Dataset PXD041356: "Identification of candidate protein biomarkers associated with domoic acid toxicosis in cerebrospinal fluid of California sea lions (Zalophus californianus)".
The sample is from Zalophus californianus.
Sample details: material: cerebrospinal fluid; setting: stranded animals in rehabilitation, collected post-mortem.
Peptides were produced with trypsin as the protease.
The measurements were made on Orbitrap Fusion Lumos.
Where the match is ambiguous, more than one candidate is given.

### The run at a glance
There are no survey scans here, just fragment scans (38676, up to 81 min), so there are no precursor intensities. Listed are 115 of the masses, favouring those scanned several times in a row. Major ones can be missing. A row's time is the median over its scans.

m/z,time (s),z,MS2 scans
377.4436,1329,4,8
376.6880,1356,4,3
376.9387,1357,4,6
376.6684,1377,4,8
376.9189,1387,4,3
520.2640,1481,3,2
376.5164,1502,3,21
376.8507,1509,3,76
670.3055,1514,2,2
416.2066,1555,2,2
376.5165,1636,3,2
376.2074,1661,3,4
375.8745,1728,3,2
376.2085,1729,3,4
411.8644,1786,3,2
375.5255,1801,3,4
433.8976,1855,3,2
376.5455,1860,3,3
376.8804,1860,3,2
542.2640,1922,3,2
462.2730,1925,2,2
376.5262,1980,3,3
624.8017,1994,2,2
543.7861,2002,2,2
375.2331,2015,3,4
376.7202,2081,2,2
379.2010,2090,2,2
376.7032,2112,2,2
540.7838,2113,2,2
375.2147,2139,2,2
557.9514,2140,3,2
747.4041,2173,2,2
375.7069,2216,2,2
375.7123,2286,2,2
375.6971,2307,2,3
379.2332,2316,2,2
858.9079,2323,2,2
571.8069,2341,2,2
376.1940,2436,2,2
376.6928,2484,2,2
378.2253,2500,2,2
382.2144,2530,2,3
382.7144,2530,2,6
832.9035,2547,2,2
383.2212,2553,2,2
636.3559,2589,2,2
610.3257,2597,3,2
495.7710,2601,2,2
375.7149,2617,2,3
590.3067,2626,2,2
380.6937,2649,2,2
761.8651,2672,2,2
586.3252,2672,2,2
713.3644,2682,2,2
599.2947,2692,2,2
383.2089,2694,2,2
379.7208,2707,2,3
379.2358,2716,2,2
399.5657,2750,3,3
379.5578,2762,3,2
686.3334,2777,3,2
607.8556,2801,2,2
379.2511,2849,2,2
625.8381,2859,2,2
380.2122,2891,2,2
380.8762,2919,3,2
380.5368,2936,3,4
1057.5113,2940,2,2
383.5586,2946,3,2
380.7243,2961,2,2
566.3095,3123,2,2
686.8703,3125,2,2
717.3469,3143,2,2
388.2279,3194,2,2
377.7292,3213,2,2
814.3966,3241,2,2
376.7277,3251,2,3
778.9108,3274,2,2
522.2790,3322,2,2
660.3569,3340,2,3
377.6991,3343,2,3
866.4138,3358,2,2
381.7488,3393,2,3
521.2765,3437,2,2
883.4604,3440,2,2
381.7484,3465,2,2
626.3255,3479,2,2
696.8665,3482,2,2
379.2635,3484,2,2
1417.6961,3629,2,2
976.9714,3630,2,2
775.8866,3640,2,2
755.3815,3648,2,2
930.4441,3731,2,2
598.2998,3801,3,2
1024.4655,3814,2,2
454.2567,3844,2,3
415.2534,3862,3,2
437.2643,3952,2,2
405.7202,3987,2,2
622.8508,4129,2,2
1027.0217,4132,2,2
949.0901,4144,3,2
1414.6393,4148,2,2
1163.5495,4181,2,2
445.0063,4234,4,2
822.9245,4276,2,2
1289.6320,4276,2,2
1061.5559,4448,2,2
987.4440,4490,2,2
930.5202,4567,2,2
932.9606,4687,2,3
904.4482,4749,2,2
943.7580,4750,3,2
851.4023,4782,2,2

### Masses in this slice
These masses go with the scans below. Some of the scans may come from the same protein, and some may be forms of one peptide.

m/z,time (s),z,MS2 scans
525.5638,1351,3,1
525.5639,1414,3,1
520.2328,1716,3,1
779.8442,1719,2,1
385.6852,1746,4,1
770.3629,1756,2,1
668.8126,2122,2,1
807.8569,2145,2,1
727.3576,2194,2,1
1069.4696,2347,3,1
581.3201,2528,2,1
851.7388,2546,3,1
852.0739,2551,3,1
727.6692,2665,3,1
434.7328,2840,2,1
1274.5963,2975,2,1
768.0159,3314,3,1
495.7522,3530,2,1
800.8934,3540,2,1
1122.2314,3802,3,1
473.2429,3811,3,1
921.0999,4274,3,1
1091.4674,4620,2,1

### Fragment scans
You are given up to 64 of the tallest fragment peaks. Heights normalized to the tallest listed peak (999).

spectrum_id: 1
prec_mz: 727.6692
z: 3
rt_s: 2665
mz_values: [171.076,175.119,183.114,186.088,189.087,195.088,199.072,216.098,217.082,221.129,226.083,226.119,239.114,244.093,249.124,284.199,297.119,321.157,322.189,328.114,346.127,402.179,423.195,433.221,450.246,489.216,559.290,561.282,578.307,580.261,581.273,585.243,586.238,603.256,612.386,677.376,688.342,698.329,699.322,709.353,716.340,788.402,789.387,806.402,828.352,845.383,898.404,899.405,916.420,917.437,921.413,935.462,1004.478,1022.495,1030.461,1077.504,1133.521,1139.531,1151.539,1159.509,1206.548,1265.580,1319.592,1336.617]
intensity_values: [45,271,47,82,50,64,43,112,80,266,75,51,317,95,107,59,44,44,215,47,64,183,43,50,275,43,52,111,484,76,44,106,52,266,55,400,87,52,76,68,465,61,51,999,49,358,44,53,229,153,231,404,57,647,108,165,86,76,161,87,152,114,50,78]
Peak labels:
* 175.119 = y1 +R
* 322.189 = y2 +F
* 450.246 = y3 +Q
* 578.307 = y4 +Q
* 677.376 = y5 +V
* 935.462 = y7 +EE
* 1022.495 = y8 +S
* 1151.539 = y9 +E
* 1265.580 = y10 +N
* 1336.617 = y11 +A
* 239.114 = b2 +TH
* 402.179 = b3 +Y
* 489.216 = b4 +S
* 603.256 = b5 +N
* 716.340 = b6 +I
* 845.383 = b7 +E
* 423.195 = b7²⁺
* 916.420 = b8 +A
* 1030.461 = b9 +N
* 1159.509 = b10 +E
* 580.261 = b10²⁺
* 433.221 = y3-NH3
* 561.282 = y4-NH3
* 788.402 = y6-H2O
* 789.387 = y6-NH3
* 1004.478 = y8-H2O
* 1133.521 = y9-H2O
* 1319.592 = y11-NH3
* 585.243 = b5-H2O
* 698.329 = b6-H2O
* 828.352 = b7-NH3
* 898.404 = b8-H2O
* 921.413 = b16-H2O²⁺
* 688.342 = a6
* 186.088 = int(AN)
* 189.087 = int(ES-CO)
* 199.072 = int(ES-H2O)
* 216.098 = int(NE-CO)
* 217.082 = int(ES)
* 226.083 = int(NE-H2O)
* 244.093 = int(NE)
* 328.114 = int(ESE-H2O)
* 346.127 = int(ESE)
Proposed sequence: THYSNIEANESEEVQQFR
Estimated probability: 0.99

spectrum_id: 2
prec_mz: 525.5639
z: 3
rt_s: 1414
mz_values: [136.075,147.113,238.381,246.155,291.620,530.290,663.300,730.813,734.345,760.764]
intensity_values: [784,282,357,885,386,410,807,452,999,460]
Peak labels:
* 246.155 = y2 +AR
* 663.300 = y6
* 734.345 = y7 +A
* 291.620 = b5²⁺
Proposed sequence: HEAPM[Oxidation]QMASSQDAR
Estimated probability: 0.50
Next best: HEAPMQM[Oxidation]ASSQDAR [0.40]
Too few site-determining ions to place the modification firmly.

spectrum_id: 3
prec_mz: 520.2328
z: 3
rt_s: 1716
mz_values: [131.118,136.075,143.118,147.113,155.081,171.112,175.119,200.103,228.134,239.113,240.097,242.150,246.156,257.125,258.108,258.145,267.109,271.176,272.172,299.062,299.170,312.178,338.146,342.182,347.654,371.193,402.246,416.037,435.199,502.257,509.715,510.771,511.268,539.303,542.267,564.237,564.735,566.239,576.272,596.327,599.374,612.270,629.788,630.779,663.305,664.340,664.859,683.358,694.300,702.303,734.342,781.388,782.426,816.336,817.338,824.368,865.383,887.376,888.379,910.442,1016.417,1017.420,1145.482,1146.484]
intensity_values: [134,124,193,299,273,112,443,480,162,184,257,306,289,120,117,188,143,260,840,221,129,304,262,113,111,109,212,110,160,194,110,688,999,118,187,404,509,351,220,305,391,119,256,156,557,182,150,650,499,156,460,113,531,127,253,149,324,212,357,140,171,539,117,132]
Peak labels:
* 175.119 = y1 +R
* 246.156 = y2 +A
* 576.272 = y5 +SQD
* 663.305 = y6 +S
* 734.342 = y7 +A
* 865.383 = y8 +M
* 267.109 = b2 +HE
* 338.146 = b3 +A
* 435.199 = b4 +P
* 566.239 = b5 +M
* 694.300 = b6 +Q
* 347.654 = b6²⁺
* 702.303 = y13-H2O²⁺
* 239.113 = a2
Proposed sequence: HEAPMQMASSQDAR
Estimated probability: 0.99
Probably mixed in: AGAVLQEANC[Carbamidomethyl]TEHR/3 at m/z 519.25, with b3 200.103, b4 299.170, y2 312.178, y4 542.267, y6 816.336, y7 887.376, y8 1016.417

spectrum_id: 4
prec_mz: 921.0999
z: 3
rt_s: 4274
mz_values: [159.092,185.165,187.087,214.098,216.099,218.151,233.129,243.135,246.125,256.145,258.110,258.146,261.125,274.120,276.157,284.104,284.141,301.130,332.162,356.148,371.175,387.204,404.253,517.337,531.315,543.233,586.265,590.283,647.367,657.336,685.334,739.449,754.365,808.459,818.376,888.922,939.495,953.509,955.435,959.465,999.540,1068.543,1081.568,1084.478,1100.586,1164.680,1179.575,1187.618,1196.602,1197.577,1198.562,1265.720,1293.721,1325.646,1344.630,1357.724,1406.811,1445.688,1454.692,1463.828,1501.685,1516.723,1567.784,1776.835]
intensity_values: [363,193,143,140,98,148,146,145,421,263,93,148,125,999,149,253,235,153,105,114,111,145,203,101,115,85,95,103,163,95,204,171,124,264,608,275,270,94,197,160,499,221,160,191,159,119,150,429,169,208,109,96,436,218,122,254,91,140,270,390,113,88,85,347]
Peak labels:
* 276.157 = y2 +EK
* 590.283 = y6
* 818.376 = y8 +PM
* 955.435 = y9 +H
* 1084.478 = y10 +E
* 1197.577 = y11 +I
* 1344.630 = y12 +F
* 1445.688 = y13 +T
* 1516.723 = y14 +A
* 1776.835 = y16 +PY
* 888.922 = y16²⁺
* 301.130 = b2 +WN
* 258.146 = y2-H2O
* 284.104 = b2-NH3
* 332.162 = int(PYA)
* 371.175 = int(PWS)
* 586.265 = int(PWSTN)
* 685.334 = int(PWSTNV)
* 159.092 = Imm-W
Proposed sequence: WNPWSTNVPYATFIEHPMAGADEK
Estimated probability: 0.90

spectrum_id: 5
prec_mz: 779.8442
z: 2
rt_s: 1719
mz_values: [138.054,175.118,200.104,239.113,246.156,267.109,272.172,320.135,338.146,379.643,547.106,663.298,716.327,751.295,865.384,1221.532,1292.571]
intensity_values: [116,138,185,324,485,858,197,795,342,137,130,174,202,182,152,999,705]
Same neutral mass as scan 3, in a different charge state and at about the same time. Recurring here: that scan's b2, b3, y1, y2, y6 and y8.
Peak labels:
* 175.118 = y1 +R
* 246.156 = y2 +A
* 663.298 = y6
* 865.384 = y8 +MA
* 1221.532 = y11 +PMQ
* 1292.571 = y12 +A
* 267.109 = b2 +HE
* 338.146 = b3 +A
* 716.327 = y7-H2O
* 320.135 = b3-H2O
* 239.113 = a2
Proposed sequence: HEAPMQMASSQDAR
Estimated probability: 0.90

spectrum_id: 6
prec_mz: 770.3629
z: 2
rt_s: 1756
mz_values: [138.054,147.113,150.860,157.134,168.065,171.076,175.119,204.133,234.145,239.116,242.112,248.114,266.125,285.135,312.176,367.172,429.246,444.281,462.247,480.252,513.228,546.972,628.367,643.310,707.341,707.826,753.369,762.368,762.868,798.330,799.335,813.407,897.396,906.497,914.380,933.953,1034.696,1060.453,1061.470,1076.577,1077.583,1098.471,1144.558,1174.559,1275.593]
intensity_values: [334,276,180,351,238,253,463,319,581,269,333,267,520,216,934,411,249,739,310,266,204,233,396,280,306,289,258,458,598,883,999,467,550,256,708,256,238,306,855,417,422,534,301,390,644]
Peak labels:
* 175.119 = y1 +R
* 312.176 = y2 +H
* 798.330 = y6
* 897.396 = y7 +V
* 1060.453 = y8 +Y
* 266.125 = b3 +GAH
* 367.172 = b4 +T
* 480.252 = b5 +L
* 643.310 = b6 +Y
* 248.114 = b3-H2O
* 462.247 = b5-H2O
Proposed sequence: GAHTLYVPNC[Carbamidomethyl]DHR
Estimated probability: 0.99

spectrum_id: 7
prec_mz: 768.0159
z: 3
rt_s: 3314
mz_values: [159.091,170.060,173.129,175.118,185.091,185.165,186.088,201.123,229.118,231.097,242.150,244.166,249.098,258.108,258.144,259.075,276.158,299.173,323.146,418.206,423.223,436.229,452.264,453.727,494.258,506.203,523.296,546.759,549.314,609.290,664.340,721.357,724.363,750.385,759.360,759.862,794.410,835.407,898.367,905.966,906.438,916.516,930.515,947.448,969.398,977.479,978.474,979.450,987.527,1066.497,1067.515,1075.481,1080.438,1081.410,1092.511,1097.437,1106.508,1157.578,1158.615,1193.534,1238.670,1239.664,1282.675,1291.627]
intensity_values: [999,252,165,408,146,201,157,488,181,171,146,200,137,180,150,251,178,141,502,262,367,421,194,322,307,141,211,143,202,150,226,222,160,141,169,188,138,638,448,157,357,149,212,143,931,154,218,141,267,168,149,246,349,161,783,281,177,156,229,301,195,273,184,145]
Peak labels:
* 276.158 = y2 +EK
* 423.223 = y3 +F
* 494.258 = y4 +A
* 609.290 = y5 +D
* 898.367 = y7 +EC[Carbamidomethyl]
* 969.398 = y8 +A
* 1097.437 = y9 +Q
* 186.088 = b2 +NA
* 323.146 = b3 +H
* 436.229 = b4 +I
* 549.314 = b5 +L
* 664.340 = b6 +D
* 721.357 = b7 +G
* 835.407 = b8 +N
* 418.206 = b8²⁺
* 906.438 = b9 +A
* 453.727 = b9²⁺
* 977.479 = b10 +A
* 1092.511 = b11 +D
* 546.759 = b11²⁺
* 258.144 = y2-H2O
* 1080.438 = y9-NH3
* 1193.534 = y10-NH3
* 1075.481 = b11-NH3
* 201.123 = int(LD-CO)
* 229.118 = int(LD)
* 242.150 = int(LQ)
* 258.108 = int(AAD)
Proposed sequence: NAHILDGNAADLQAEC[Carbamidomethyl]DAFEK
Estimated probability: 0.90

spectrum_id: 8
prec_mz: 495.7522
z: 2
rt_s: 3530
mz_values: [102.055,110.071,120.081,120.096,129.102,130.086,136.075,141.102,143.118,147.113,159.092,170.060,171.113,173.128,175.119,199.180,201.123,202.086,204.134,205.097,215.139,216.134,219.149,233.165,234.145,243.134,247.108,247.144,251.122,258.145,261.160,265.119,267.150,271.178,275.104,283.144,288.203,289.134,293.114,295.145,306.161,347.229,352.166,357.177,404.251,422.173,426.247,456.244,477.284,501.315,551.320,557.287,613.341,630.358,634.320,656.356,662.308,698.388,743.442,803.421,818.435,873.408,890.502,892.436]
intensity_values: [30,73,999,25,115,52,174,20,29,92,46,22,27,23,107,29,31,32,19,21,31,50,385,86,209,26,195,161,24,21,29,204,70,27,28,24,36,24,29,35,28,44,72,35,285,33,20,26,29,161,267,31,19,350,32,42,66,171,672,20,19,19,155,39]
Peak labels:
* 147.113 = y1 +K
* 234.145 = y2 +S
* 347.229 = y3 +L
* 404.251 = y4 +G
* 551.320 = y5 +F
* 698.388 = y6 +F
* 293.114 = b2 +EY
* 129.102 = y1-H2O
* 130.086 = y1-NH3
* 216.134 = y2-H2O
* 275.104 = b2-H2O
* 422.173 = b3-H2O
* 102.055 = a1
* 265.119 = a2
* 143.118 = int(GL-CO)
* 171.113 = int(GL)
* 173.128 = int(LS-CO)
* 201.123 = int(LS)
* 205.097 = int(FG)
* 258.145 = int(GLS)
* 267.150 = int(FF-CO)
* 295.145 = int(FF)
* 352.166 = int(FFG)
* 120.081 = Imm-F
* 136.075 = Imm-Y
Proposed sequence: EYFFGLSK
Estimated probability: 0.99

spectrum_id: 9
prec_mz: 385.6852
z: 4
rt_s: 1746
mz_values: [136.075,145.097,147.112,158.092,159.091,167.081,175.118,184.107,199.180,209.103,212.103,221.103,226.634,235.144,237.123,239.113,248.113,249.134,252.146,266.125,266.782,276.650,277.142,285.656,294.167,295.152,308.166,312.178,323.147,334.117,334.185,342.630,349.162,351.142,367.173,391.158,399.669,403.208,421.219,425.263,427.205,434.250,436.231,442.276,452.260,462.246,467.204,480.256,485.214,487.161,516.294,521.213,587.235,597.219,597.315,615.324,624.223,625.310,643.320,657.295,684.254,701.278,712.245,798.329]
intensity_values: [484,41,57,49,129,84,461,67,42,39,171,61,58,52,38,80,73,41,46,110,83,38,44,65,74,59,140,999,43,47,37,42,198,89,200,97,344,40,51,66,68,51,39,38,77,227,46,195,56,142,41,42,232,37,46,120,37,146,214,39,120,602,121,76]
Same neutral mass as scan 6, at another charge and at about the same time. Recurring here: that scan's b3, b4, b5, b6, y1, y2 and y6.
Peak labels:
* 175.118 = y1 +R
* 312.178 = y2 +H
* 427.205 = y3 +D
* 587.235 = y4 +C[Carbamidomethyl]
* 701.278 = y5 +N
* 351.142 = y5²⁺
* 798.329 = y6 +P
* 399.669 = y6²⁺
* 266.782 = y6³⁺
* 266.125 = b3 +GAH
* 367.173 = b4 +T
* 480.256 = b5 +L
* 643.320 = b6 +Y
* 158.092 = y1-NH3
* 294.167 = y2-H2O
* 295.152 = y2-NH3
* 684.254 = y5-NH3
* 342.630 = y5-NH3²⁺
* 391.158 = y6-NH3²⁺
* 248.113 = b3-H2O
* 349.162 = b4-H2O
* 462.246 = b5-H2O
* 625.310 = b6-H2O
* 452.260 = a5
* 615.324 = a6
* 184.107 = int(PN-CO)
* 209.103 = int(AH)
* 212.103 = int(PN)
* 221.103 = int(HT-H2O)
* 239.113 = int(HT)
* 487.161 = int(PNC[Carbamidomethyl]D)
* 624.223 = int(PNC[Carbamidomethyl]DH)
* 136.075 = Imm-Y
Proposed sequence: GAHTLYVPNC[Carbamidomethyl]DHR
Estimated probability: 0.99

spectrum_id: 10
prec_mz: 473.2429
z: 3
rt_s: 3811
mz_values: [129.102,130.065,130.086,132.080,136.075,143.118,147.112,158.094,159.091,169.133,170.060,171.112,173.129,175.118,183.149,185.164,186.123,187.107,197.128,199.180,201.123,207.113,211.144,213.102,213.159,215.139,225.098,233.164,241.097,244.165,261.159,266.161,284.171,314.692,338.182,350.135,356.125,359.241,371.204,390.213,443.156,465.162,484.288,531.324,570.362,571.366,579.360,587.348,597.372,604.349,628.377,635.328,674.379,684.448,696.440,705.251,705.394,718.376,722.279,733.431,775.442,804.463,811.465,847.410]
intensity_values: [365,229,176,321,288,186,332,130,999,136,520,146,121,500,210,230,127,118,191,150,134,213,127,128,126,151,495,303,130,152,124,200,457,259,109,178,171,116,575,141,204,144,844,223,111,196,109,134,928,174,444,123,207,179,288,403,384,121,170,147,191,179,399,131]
Peak labels:
* 147.112 = y1 +K
* 284.171 = y2 +H
* 371.204 = y3 +S
* 484.288 = y4 +L
* 597.372 = y5 +L
* 696.440 = y6 +V
* 811.465 = y7 +D
* 722.279 = b6
* 129.102 = y1-H2O
* 130.086 = y1-NH3
* 266.161 = y2-H2O
* 579.360 = y5-H2O
* 338.182 = int(LSH)
* 350.135 = int(DSF)
* 465.162 = int(DSFD)
* 159.091 = Imm-W
Proposed sequence: WADSFDVLLSHK
Estimated probability: 0.99

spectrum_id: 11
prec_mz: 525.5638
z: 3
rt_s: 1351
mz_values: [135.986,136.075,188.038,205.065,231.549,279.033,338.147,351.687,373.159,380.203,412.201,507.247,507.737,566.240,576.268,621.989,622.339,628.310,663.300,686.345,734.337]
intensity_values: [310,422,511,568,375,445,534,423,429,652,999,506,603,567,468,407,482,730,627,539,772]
Relative to scan 3, the neutral mass is about 15.99 Da heavier. The peaks in common include that scan's b3, b5, y5, y6 and y7.
Peak labels:
* 576.268 = y5
* 663.300 = y6 +S
* 734.337 = y7 +A
* 338.147 = b3 +HEA
* 566.240 = b5 +PM
Proposed sequence: HEAPMQM[Oxidation]ASSQDAR
Estimated probability: 0.55
Next best: HEAPM[Oxidation]QMASSQDAR [0.35]
Too few site-determining ions to place the modification firmly.

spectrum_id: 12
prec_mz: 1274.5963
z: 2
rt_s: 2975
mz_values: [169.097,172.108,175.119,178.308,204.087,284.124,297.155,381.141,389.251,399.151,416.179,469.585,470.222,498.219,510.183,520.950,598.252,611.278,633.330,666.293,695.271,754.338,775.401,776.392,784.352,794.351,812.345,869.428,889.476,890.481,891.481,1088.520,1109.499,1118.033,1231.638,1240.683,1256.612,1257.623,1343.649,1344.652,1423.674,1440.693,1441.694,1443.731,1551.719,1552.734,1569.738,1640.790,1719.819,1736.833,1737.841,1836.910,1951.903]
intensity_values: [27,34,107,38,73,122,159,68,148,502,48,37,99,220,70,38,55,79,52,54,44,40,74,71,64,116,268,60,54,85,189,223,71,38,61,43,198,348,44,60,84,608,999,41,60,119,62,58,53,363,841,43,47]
Peak labels:
* 175.119 = y1 +R
* 389.251 = y3 +TL
* 633.330 = y5 +ED
* 775.401 = y7 +AA
* 1088.520 = y10 +PSE
* 1256.612 = y12 +PA
* 1343.649 = y13 +S
* 1440.693 = y14 +P
* 1736.833 = y17 +PAQ
* 598.252 = b7
* 812.345 = b9 +DV
* 1423.674 = y14-NH3
* 1551.719 = y15-NH3
* 1719.819 = y17-NH3
* 695.271 = b8-H2O
* 784.352 = a9
* 284.124 = int(EPG)
* 297.155 = int(PAQ)
* 399.151 = int(PGED)
* 498.219 = int(PGEDV)
* 1344.652 = y13 M+1
* 1441.694 = y14 M+1
Proposed sequence: GGAEPGEDVPAQPSPAPSEAAEDTLR
Estimated probability: 0.90

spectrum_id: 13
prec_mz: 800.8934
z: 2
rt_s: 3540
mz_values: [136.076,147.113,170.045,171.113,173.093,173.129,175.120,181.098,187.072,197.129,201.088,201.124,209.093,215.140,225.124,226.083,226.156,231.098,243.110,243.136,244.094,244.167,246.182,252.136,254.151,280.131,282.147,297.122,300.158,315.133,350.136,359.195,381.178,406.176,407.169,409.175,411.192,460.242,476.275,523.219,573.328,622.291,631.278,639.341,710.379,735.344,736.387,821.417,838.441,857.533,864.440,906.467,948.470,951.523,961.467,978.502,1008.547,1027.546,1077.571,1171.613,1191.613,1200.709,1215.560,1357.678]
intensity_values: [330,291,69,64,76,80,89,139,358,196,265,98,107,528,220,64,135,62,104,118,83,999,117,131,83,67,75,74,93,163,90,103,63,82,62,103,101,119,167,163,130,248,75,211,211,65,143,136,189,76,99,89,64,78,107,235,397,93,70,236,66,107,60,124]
Peak labels: no assignments
Proposed sequence: none found

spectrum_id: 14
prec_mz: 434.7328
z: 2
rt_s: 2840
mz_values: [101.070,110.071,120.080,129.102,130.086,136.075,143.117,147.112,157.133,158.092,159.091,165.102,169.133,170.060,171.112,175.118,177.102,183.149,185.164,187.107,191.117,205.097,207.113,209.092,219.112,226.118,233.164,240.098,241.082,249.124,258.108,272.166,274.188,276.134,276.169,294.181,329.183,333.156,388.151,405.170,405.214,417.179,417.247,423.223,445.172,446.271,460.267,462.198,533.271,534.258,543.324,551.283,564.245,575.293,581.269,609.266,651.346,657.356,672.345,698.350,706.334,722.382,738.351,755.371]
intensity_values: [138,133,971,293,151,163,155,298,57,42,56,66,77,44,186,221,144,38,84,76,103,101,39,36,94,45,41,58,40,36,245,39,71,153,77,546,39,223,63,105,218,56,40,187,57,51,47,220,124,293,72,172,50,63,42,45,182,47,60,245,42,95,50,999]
Peak labels:
* 147.112 = y1 +K
* 294.181 = y2 +F
* 423.223 = y3 +E
* 551.283 = y4 +Q
* 698.350 = y5 +F
* 755.371 = y6 +G
* 171.112 = b2 +LG
* 129.102 = y1-H2O
* 130.086 = y1-NH3
* 276.169 = y2-H2O
* 405.214 = y3-H2O
* 533.271 = y4-H2O
* 534.258 = y4-NH3
* 738.351 = y6-NH3
* 143.117 = a2
* 177.102 = int(GF-CO)
* 205.097 = int(GF)
* 240.098 = int(QE-H2O)
* 258.108 = int(QE)
* 276.134 = int(FQ)
* 333.156 = int(GFQ)
* 462.198 = int(GFQE)
* 101.070 = Imm-Q
* 120.080 = Imm-F
Proposed sequence: LGFQEFK
Estimated probability: 0.99

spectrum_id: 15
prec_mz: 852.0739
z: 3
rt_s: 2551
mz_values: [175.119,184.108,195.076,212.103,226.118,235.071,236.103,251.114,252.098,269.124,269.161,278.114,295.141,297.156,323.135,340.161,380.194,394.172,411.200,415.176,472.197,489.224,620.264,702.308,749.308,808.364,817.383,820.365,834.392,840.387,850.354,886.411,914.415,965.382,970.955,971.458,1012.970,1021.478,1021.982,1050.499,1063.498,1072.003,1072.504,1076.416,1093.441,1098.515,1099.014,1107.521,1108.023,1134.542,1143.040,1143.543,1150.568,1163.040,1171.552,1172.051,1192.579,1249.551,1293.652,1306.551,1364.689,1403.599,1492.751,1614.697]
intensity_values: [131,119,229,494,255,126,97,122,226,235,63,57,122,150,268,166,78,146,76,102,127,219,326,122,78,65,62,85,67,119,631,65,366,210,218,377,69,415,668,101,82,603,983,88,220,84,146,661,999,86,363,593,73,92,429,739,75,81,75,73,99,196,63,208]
Peak labels:
* 175.119 = y1 +R
* 489.224 = y4 +GPC[Carbamidomethyl]
* 620.264 = y5 +M
* 749.308 = y6 +E
* 850.354 = y7 +T
* 965.382 = y8 +D
* 1093.441 = y9 +Q
* 1306.551 = y12 +GGV
* 1403.599 = y13 +P
* 702.308 = y13²⁺
* 1614.697 = y15 +PN
* 914.415 = y17²⁺ +GR
* 970.955 = y18²⁺ +L
* 1021.478 = y19²⁺ +T
* 1072.003 = y20²⁺ +T
* 1107.521 = y21²⁺ +A
* 1143.040 = y22²⁺ +A
* 1171.552 = y23²⁺ +G
* 212.103 = b2 +NP
* 269.124 = b3 +G
* 340.161 = b4 +A
* 411.200 = b5 +A
* 415.176 = y3-NH3
* 472.197 = y4-NH3
* 1076.416 = y9-NH3
* 1012.970 = y19-NH3²⁺
* 1063.498 = y20-NH3²⁺
* 1098.515 = y21-H2O²⁺
* 1099.014 = y21-NH3²⁺
* 1163.040 = y23-NH3²⁺
* 195.076 = b2-NH3
* 251.114 = b3-H2O
* 252.098 = b3-NH3
* 323.135 = b4-NH3
* 394.172 = b5-NH3
* 184.108 = a2
* 226.118 = int(PGA)
* 297.156 = int(PGAA)
* 971.458 = y18²⁺ M+1
* 1021.982 = y19²⁺ M+1
* 1072.504 = y20²⁺ M+1
* 1108.023 = y21²⁺ M+1
* 1143.543 = y22²⁺ M+1
* 1172.051 = y23²⁺ M+1
Proposed sequence: NPGAATTLGRPNPGGVQDTEMGPC[Carbamidomethyl]R isolated at M+1
Estimated probability: 0.99

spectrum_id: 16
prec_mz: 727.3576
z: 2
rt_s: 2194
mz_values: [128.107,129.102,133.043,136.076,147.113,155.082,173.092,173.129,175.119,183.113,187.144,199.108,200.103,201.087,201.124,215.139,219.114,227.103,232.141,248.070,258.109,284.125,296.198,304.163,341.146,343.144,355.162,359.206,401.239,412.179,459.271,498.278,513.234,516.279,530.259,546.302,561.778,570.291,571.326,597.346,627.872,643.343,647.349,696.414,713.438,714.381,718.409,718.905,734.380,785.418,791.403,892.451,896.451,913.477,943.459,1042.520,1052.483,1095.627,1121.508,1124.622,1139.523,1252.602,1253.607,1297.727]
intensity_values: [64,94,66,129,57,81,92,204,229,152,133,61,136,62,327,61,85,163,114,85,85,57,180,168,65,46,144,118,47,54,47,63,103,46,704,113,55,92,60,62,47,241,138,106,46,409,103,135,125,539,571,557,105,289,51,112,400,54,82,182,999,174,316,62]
Peak labels:
* 175.119 = y1 +R
* 304.163 = y2 +E
* 530.259 = y4 +PE
* 643.343 = y5 +L
* 714.381 = y6 +A
* 785.418 = y7 +A
* 913.477 = y8 +Q
* 1042.520 = y9 +E
* 570.291 = y10²⁺ +P
* 1253.607 = y12 +GG
* 201.087 = b2 +AE
* 258.109 = b3 +G
* 513.234 = y4-NH3
* 896.451 = y8-NH3
* 561.778 = y10-NH3²⁺
* 173.092 = a2
* 284.125 = int(GPE)
* 341.146 = int(EGGP)
* 355.162 = int(PEQ)
Proposed sequence: AEGGPEQAALPEER
Estimated probability: 0.90

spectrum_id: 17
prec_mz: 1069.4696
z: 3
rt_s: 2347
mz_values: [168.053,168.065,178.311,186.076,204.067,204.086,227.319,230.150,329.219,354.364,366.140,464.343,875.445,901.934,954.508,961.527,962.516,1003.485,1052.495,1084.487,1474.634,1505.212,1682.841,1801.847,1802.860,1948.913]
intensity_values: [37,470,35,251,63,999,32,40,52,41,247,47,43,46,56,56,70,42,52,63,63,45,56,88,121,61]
Peak labels: no assignments
Proposed sequence: not identified

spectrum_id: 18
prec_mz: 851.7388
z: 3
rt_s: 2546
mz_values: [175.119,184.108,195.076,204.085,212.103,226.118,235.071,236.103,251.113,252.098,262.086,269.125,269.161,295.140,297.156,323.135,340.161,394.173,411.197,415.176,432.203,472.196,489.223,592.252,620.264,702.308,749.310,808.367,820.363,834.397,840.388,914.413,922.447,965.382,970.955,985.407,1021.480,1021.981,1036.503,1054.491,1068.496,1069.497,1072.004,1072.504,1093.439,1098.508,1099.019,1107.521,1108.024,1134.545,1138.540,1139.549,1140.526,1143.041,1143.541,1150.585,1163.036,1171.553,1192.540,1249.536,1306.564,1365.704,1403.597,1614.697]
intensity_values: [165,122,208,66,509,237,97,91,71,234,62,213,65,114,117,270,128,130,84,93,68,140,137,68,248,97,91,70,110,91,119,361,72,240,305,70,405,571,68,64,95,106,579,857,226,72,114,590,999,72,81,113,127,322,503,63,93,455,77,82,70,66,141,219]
Peak labels:
* 175.119 = y1 +R
* 432.203 = y3 +PC[Carbamidomethyl]
* 489.223 = y4 +G
* 620.264 = y5 +M
* 749.310 = y6 +E
* 965.382 = y8 +DT
* 1093.439 = y9 +Q
* 1249.536 = y11 +GV
* 1403.597 = y13 +PG
* 702.308 = y13²⁺
* 1614.697 = y15 +PN
* 914.413 = y17²⁺ +GR
* 970.955 = y18²⁺ +L
* 1021.480 = y19²⁺ +T
* 1072.004 = y20²⁺ +T
* 1107.521 = y21²⁺ +A
* 1143.041 = y22²⁺ +A
* 1171.553 = y23²⁺ +G
* 212.103 = b2 +NP
* 269.125 = b3 +G
* 340.161 = b4 +A
* 411.197 = b5 +A
* 1150.585 = b12
* 415.176 = y3-NH3
* 472.196 = y4-NH3
* 1098.508 = y21-H2O²⁺
* 1099.019 = y21-NH3²⁺
* 1163.036 = y23-NH3²⁺
* 195.076 = b2-NH3
* 251.113 = b3-H2O
* 252.098 = b3-NH3
* 323.135 = b4-NH3
* 394.173 = b5-NH3
* 184.108 = a2
* 226.118 = int(PGA)
* 297.156 = int(PGAA)
* 1021.981 = y19²⁺ M+1
* 1072.504 = y20²⁺ M+1
* 1108.024 = y21²⁺ M+1
* 1143.541 = y22²⁺ M+1
Proposed sequence: NPGAATTLGRPNPGGVQDTEMGPC[Carbamidomethyl]R
Estimated probability: 0.99

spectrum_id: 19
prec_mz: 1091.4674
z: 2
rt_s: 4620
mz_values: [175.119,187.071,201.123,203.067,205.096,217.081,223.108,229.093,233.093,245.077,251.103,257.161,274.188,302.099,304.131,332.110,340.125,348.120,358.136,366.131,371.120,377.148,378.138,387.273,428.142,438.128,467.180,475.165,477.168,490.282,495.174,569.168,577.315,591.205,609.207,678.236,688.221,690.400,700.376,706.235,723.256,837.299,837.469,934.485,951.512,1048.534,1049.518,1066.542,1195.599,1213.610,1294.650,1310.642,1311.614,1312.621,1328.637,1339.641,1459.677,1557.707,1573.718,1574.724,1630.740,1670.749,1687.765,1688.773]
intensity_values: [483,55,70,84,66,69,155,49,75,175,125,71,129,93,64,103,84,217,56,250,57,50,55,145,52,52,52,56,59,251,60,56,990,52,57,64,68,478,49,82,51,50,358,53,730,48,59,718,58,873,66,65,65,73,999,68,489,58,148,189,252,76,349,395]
Peak labels:
* 175.119 = y1 +R
* 274.188 = y2 +V
* 387.273 = y3 +L
* 490.282 = y4 +C
* 577.315 = y5 +S
* 690.400 = y6 +I
* 837.469 = y7 +F
* 951.512 = y8 +N
* 1066.542 = y9 +D
* 1213.610 = y10 +F
* 1328.637 = y11 +D
* 1459.677 = y12 +M
* 1573.718 = y13 +N
* 1630.740 = y14 +G
* 1687.765 = y15 +G
* 251.103 = b2 +YS
* 366.131 = b3 +D
* 495.174 = b4 +E
* 723.256 = b7 +GGN
* 257.161 = y2-NH3
* 934.485 = y8-NH3
* 1048.534 = y9-H2O
* 1049.518 = y9-NH3
* 1195.599 = y10-H2O
* 1311.614 = y11-NH3
* 1670.749 = y15-NH3
* 233.093 = b2-H2O
* 348.120 = b3-H2O
* 477.168 = b4-H2O
* 591.205 = b6-H2O
* 706.235 = b7-NH3
* 223.108 = a2
* 467.180 = a4
* 187.071 = int(EG)
* 201.123 = int(IS)
* 203.067 = int(SD)
* 217.081 = int(DE-CO)
* 229.093 = int(GGN)
* 245.077 = int(DE)
* 302.099 = int(DEG)
* 304.131 = int(ISC)
* 332.110 = int(SDE)
* 358.136 = int(EGGN)
* 377.148 = int(FDN)
* 1312.621 = y11-NH3 M+1
* 1574.724 = y13 M+1
* 1688.773 = y15 M+1
Proposed sequence: YSDEGGNMDFDNFISCLVR
Estimated probability: 0.99

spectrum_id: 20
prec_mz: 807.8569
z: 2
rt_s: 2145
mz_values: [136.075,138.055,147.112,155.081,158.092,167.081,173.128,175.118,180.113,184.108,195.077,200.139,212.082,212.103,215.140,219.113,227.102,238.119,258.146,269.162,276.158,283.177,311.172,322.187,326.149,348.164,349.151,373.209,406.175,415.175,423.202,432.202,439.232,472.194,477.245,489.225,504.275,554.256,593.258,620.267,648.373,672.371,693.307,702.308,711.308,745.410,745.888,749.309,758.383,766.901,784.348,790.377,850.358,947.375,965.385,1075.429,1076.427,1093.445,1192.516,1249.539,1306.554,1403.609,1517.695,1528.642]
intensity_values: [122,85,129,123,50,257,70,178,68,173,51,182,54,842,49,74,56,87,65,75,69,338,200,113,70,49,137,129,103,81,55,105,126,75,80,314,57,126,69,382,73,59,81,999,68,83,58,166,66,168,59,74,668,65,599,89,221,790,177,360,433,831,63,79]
Compared with scan 18, the neutral mass is about 938.50 Da lighter. Recurring here: scan 18's y4, y5, y6, y8, y9, y11, y13 and y13²⁺.
Peak labels:
* 175.118 = y1 +R
* 432.202 = y3 +PC[Carbamidomethyl]
* 489.225 = y4 +G
* 620.267 = y5 +M
* 749.309 = y6 +E
* 850.358 = y7 +T
* 965.385 = y8 +D
* 1093.445 = y9 +Q
* 1192.516 = y10 +V
* 1249.539 = y11 +G
* 1306.554 = y12 +G
* 1403.609 = y13 +P
* 702.308 = y13²⁺
* 212.103 = b2 +PN
* 423.202 = b5 +PGG
* 158.092 = y1-NH3
* 415.175 = y3-NH3
* 472.194 = y4-NH3
* 947.375 = y8-H2O
* 1075.429 = y9-H2O
* 1076.427 = y9-NH3
* 693.307 = y13-H2O²⁺
* 195.077 = b2-NH3
* 348.164 = b4-H2O
* 349.151 = b4-NH3
* 406.175 = b5-NH3
* 184.108 = a2
* 155.081 = int(PG)
* 311.172 = int(PGGV)
* 326.149 = int(NPGG)
* 439.232 = int(PGGVQ)
* 554.256 = int(PGGVQD)
Proposed sequence: PNPGGVQDTEMGPC[Carbamidomethyl]R
Estimated probability: 0.98

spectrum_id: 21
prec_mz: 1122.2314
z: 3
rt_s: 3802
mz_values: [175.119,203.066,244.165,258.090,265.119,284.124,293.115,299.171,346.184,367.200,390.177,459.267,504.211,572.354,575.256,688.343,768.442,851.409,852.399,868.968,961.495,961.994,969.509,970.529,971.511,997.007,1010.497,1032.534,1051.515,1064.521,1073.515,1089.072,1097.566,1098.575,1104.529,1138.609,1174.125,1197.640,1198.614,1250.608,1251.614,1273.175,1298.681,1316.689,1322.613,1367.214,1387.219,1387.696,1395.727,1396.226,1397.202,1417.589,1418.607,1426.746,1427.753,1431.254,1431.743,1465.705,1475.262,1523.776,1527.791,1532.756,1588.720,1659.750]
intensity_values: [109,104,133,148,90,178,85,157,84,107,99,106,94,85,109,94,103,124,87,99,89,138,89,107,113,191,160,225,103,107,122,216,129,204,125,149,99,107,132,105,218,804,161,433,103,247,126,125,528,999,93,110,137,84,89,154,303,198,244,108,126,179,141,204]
Peak labels:
* 175.119 = y1 +R
* 768.442 = y8
* 961.495 = y22²⁺
* 997.007 = y23²⁺ +A
* 1032.534 = y24²⁺ +A
* 1089.072 = y25²⁺ +L
* 1138.609 = y26²⁺ +V
* 1174.125 = y27²⁺ +A
* 1273.175 = y29²⁺ +PT
* 1316.689 = y30²⁺ +S
* 1367.214 = y31²⁺ +T
* 1395.727 = y32²⁺ +G
* 1431.254 = y33²⁺ +A
* 203.066 = b2 +DS
* 299.171 = y6-NH3²⁺
* 1387.219 = y32-NH3²⁺
* 284.124 = b3-H2O
* 961.994 = y22²⁺ M+1
* 1396.226 = y32²⁺ M+1
* 1431.743 = y33²⁺ M+1
Proposed sequence: DSVDSAGTSPTAVLAAGEEVGAGGGAVGGRPGAGTPLR
Estimated probability: 0.90
Probably mixed in: ELPC[Carbamidomethyl]SQTQTVQAYYILNGR/2 at m/z 1121.06, with y3 346.184, y4 459.267, y5 572.354, y8 969.509, y9 1097.566

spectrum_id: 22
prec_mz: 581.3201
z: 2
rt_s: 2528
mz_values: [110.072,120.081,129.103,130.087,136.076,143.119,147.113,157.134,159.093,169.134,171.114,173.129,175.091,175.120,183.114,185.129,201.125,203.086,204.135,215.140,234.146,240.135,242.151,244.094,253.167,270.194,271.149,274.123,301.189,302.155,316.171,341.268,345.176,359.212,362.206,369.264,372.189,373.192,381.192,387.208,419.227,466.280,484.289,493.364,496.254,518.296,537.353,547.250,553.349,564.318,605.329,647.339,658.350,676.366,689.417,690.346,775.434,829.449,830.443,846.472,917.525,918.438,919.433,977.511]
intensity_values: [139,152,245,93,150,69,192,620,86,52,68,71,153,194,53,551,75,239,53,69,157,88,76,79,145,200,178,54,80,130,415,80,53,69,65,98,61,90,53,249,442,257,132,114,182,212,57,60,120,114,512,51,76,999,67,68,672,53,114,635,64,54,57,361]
Peak labels:
* 147.113 = y1 +K
* 234.146 = y2 +S
* 362.206 = y3 +Q
* 419.227 = y4 +G
* 518.296 = y5 +V
* 605.329 = y6 +S
* 676.366 = y7 +A
* 775.434 = y8 +V
* 846.472 = y9 +A
* 977.511 = y10 +M
* 185.129 = b2 +AL
* 316.171 = b3 +M
* 387.208 = b4 +A
* 129.103 = y1-H2O
* 130.087 = y1-NH3
* 345.176 = y3-NH3
* 658.350 = y7-H2O
* 829.449 = y9-NH3
* 157.134 = a2
* 359.212 = a4
* 143.119 = int(AV-CO)
* 171.114 = int(AV)
* 175.091 = int(MA-CO)
* 203.086 = int(MA)
* 242.151 = int(AVA)
* 302.155 = int(MAV)
* 372.189 = int(SVGQ)
* 373.192 = int(MAVA)
Proposed sequence: ALMAVASVGQSK
Estimated probability: 0.99

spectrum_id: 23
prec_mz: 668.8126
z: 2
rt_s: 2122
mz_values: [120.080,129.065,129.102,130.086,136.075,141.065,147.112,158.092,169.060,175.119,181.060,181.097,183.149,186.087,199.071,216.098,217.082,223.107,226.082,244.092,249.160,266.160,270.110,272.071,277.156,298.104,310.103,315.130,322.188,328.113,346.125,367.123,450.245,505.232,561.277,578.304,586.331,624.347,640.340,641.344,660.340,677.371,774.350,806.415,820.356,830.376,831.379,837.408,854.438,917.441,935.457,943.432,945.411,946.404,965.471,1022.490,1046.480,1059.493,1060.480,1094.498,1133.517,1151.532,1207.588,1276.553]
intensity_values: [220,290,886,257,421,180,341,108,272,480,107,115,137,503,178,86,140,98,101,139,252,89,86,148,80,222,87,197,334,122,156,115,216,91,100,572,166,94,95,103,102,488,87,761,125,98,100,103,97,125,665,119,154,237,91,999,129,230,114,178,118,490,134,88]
Against scan 1, the neutral mass is about 844.38 Da lighter. Shared peaks include that scan's y1, y2, y3, y4, y5, y7, y8 and y9. Moved by the same mass: that scan's b9 to 186.087 (b2 here), b10 to 315.130 (b3 here).
Peak labels:
* 175.119 = y1 +R
* 322.188 = y2 +F
* 450.245 = y3 +Q
* 578.304 = y4 +Q
* 677.371 = y5 +V
* 806.415 = y6 +E
* 935.457 = y7 +E
* 1022.490 = y8 +S
* 1151.532 = y9 +E
* 186.087 = b2 +AN
* 315.130 = b3 +E
* 561.277 = y4-NH3
* 660.340 = y5-NH3
* 917.441 = y7-H2O
* 1133.517 = y9-H2O
* 169.060 = b2-NH3
* 298.104 = b3-NH3
* 158.092 = a2
* 199.071 = int(ES-H2O)
* 216.098 = int(NE-CO)
* 217.082 = int(ES)
* 226.082 = int(NE-H2O)
* 244.092 = int(NE)
* 328.113 = int(ESE-H2O)
* 346.125 = int(ESE)
* 120.080 = Imm-F
Proposed sequence: ANESEEVQQFR
Estimated probability: 0.99

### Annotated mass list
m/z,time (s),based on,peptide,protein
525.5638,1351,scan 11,HEAPMQM[Oxidation]ASSQDAR (site uncertain),RAB3C
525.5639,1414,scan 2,HEAPM[Oxidation]QMASSQDAR (site uncertain),RAB3C
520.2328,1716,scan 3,HEAPMQMASSQDAR,RAB3C
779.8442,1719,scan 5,HEAPMQMASSQDAR,RAB3C
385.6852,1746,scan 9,GAHTLYVPNC[Carbamidomethyl]DHR,IGFBP6
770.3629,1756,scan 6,GAHTLYVPNC[Carbamidomethyl]DHR,IGFBP6
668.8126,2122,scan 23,ANESEEVQQFR,CAPNS1
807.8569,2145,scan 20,PNPGGVQDTEMGPC[Carbamidomethyl]R,IGFBP6
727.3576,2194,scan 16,AEGGPEQAALPEER,TMX4
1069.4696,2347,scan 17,unlabelled,-
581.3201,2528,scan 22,ALMAVASVGQSK,PLA2G7
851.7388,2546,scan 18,NPGAATTLGRPNPGGVQDTEMGPC[Carbamidomethyl]R,IGFBP6
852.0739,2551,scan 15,NPGAATTLGRPNPGGVQDTEMGPC[Carbamidomethyl]R isolated at M+1,IGFBP6
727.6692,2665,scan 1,THYSNIEANESEEVQQFR,CAPNS1
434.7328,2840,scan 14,LGFQEFK,CAPNS1
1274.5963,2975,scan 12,GGAEPGEDVPAQPSPAPSEAAEDTLR,TMX4
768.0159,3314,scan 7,NAHILDGNAADLQAEC[Carbamidomethyl]DAFEK,GNPDA2
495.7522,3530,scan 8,EYFFGLSK,PLA2G7
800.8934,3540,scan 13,unlabelled,-
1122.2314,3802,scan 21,DSVDSAGTSPTAVLAAGEEVGAGGGAVGGRPGAGTPLR,TPRG1L
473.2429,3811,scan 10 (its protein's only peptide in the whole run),WADSFDVLLSHK,RGS8 (rests on one peptide)
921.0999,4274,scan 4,WNPWSTNVPYATFIEHPMAGADEK,TPRG1L
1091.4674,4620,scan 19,YSDEGGNMDFDNFISCLVR,CAPNS1

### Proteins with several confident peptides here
- Scans 1, 14, 19 and 23: 4 peptides of Calpain small subunit 1 (CAPNS1, A0A6J2EZN0). These scans cover residues 82-99, 156-162 and 214-232 of its 265 residues.
- Scans 4 and 21: 2 peptides of Tumor protein p63-regulated gene 1-like protein (TPRG1L, A0A6J2C4F5). These scans cover residues 6-43 and 179-202 of its 272 residues.
- Scans 6, 9, 15, 18 and 20: 3 peptides of Insulin-like growth factor-binding protein 6 (IGFBP6, A0A6J2D0S0). These scans cover residues 187-211 and 228-240 of its 287 residues.
- Scans 8 and 22: 2 peptides of Platelet-activating factor acetylhydrolase (PLA2G7, A0A6J2DSS9). These scans cover residues 44-55 and 103-110 of its 440 residues.
- Scans 12 and 16: 2 peptides of Thioredoxin-related transmembrane protein 4 (TMX4, A0A6J2F8W5). These scans cover residues 22-35 and 308-333 of its 346 residues.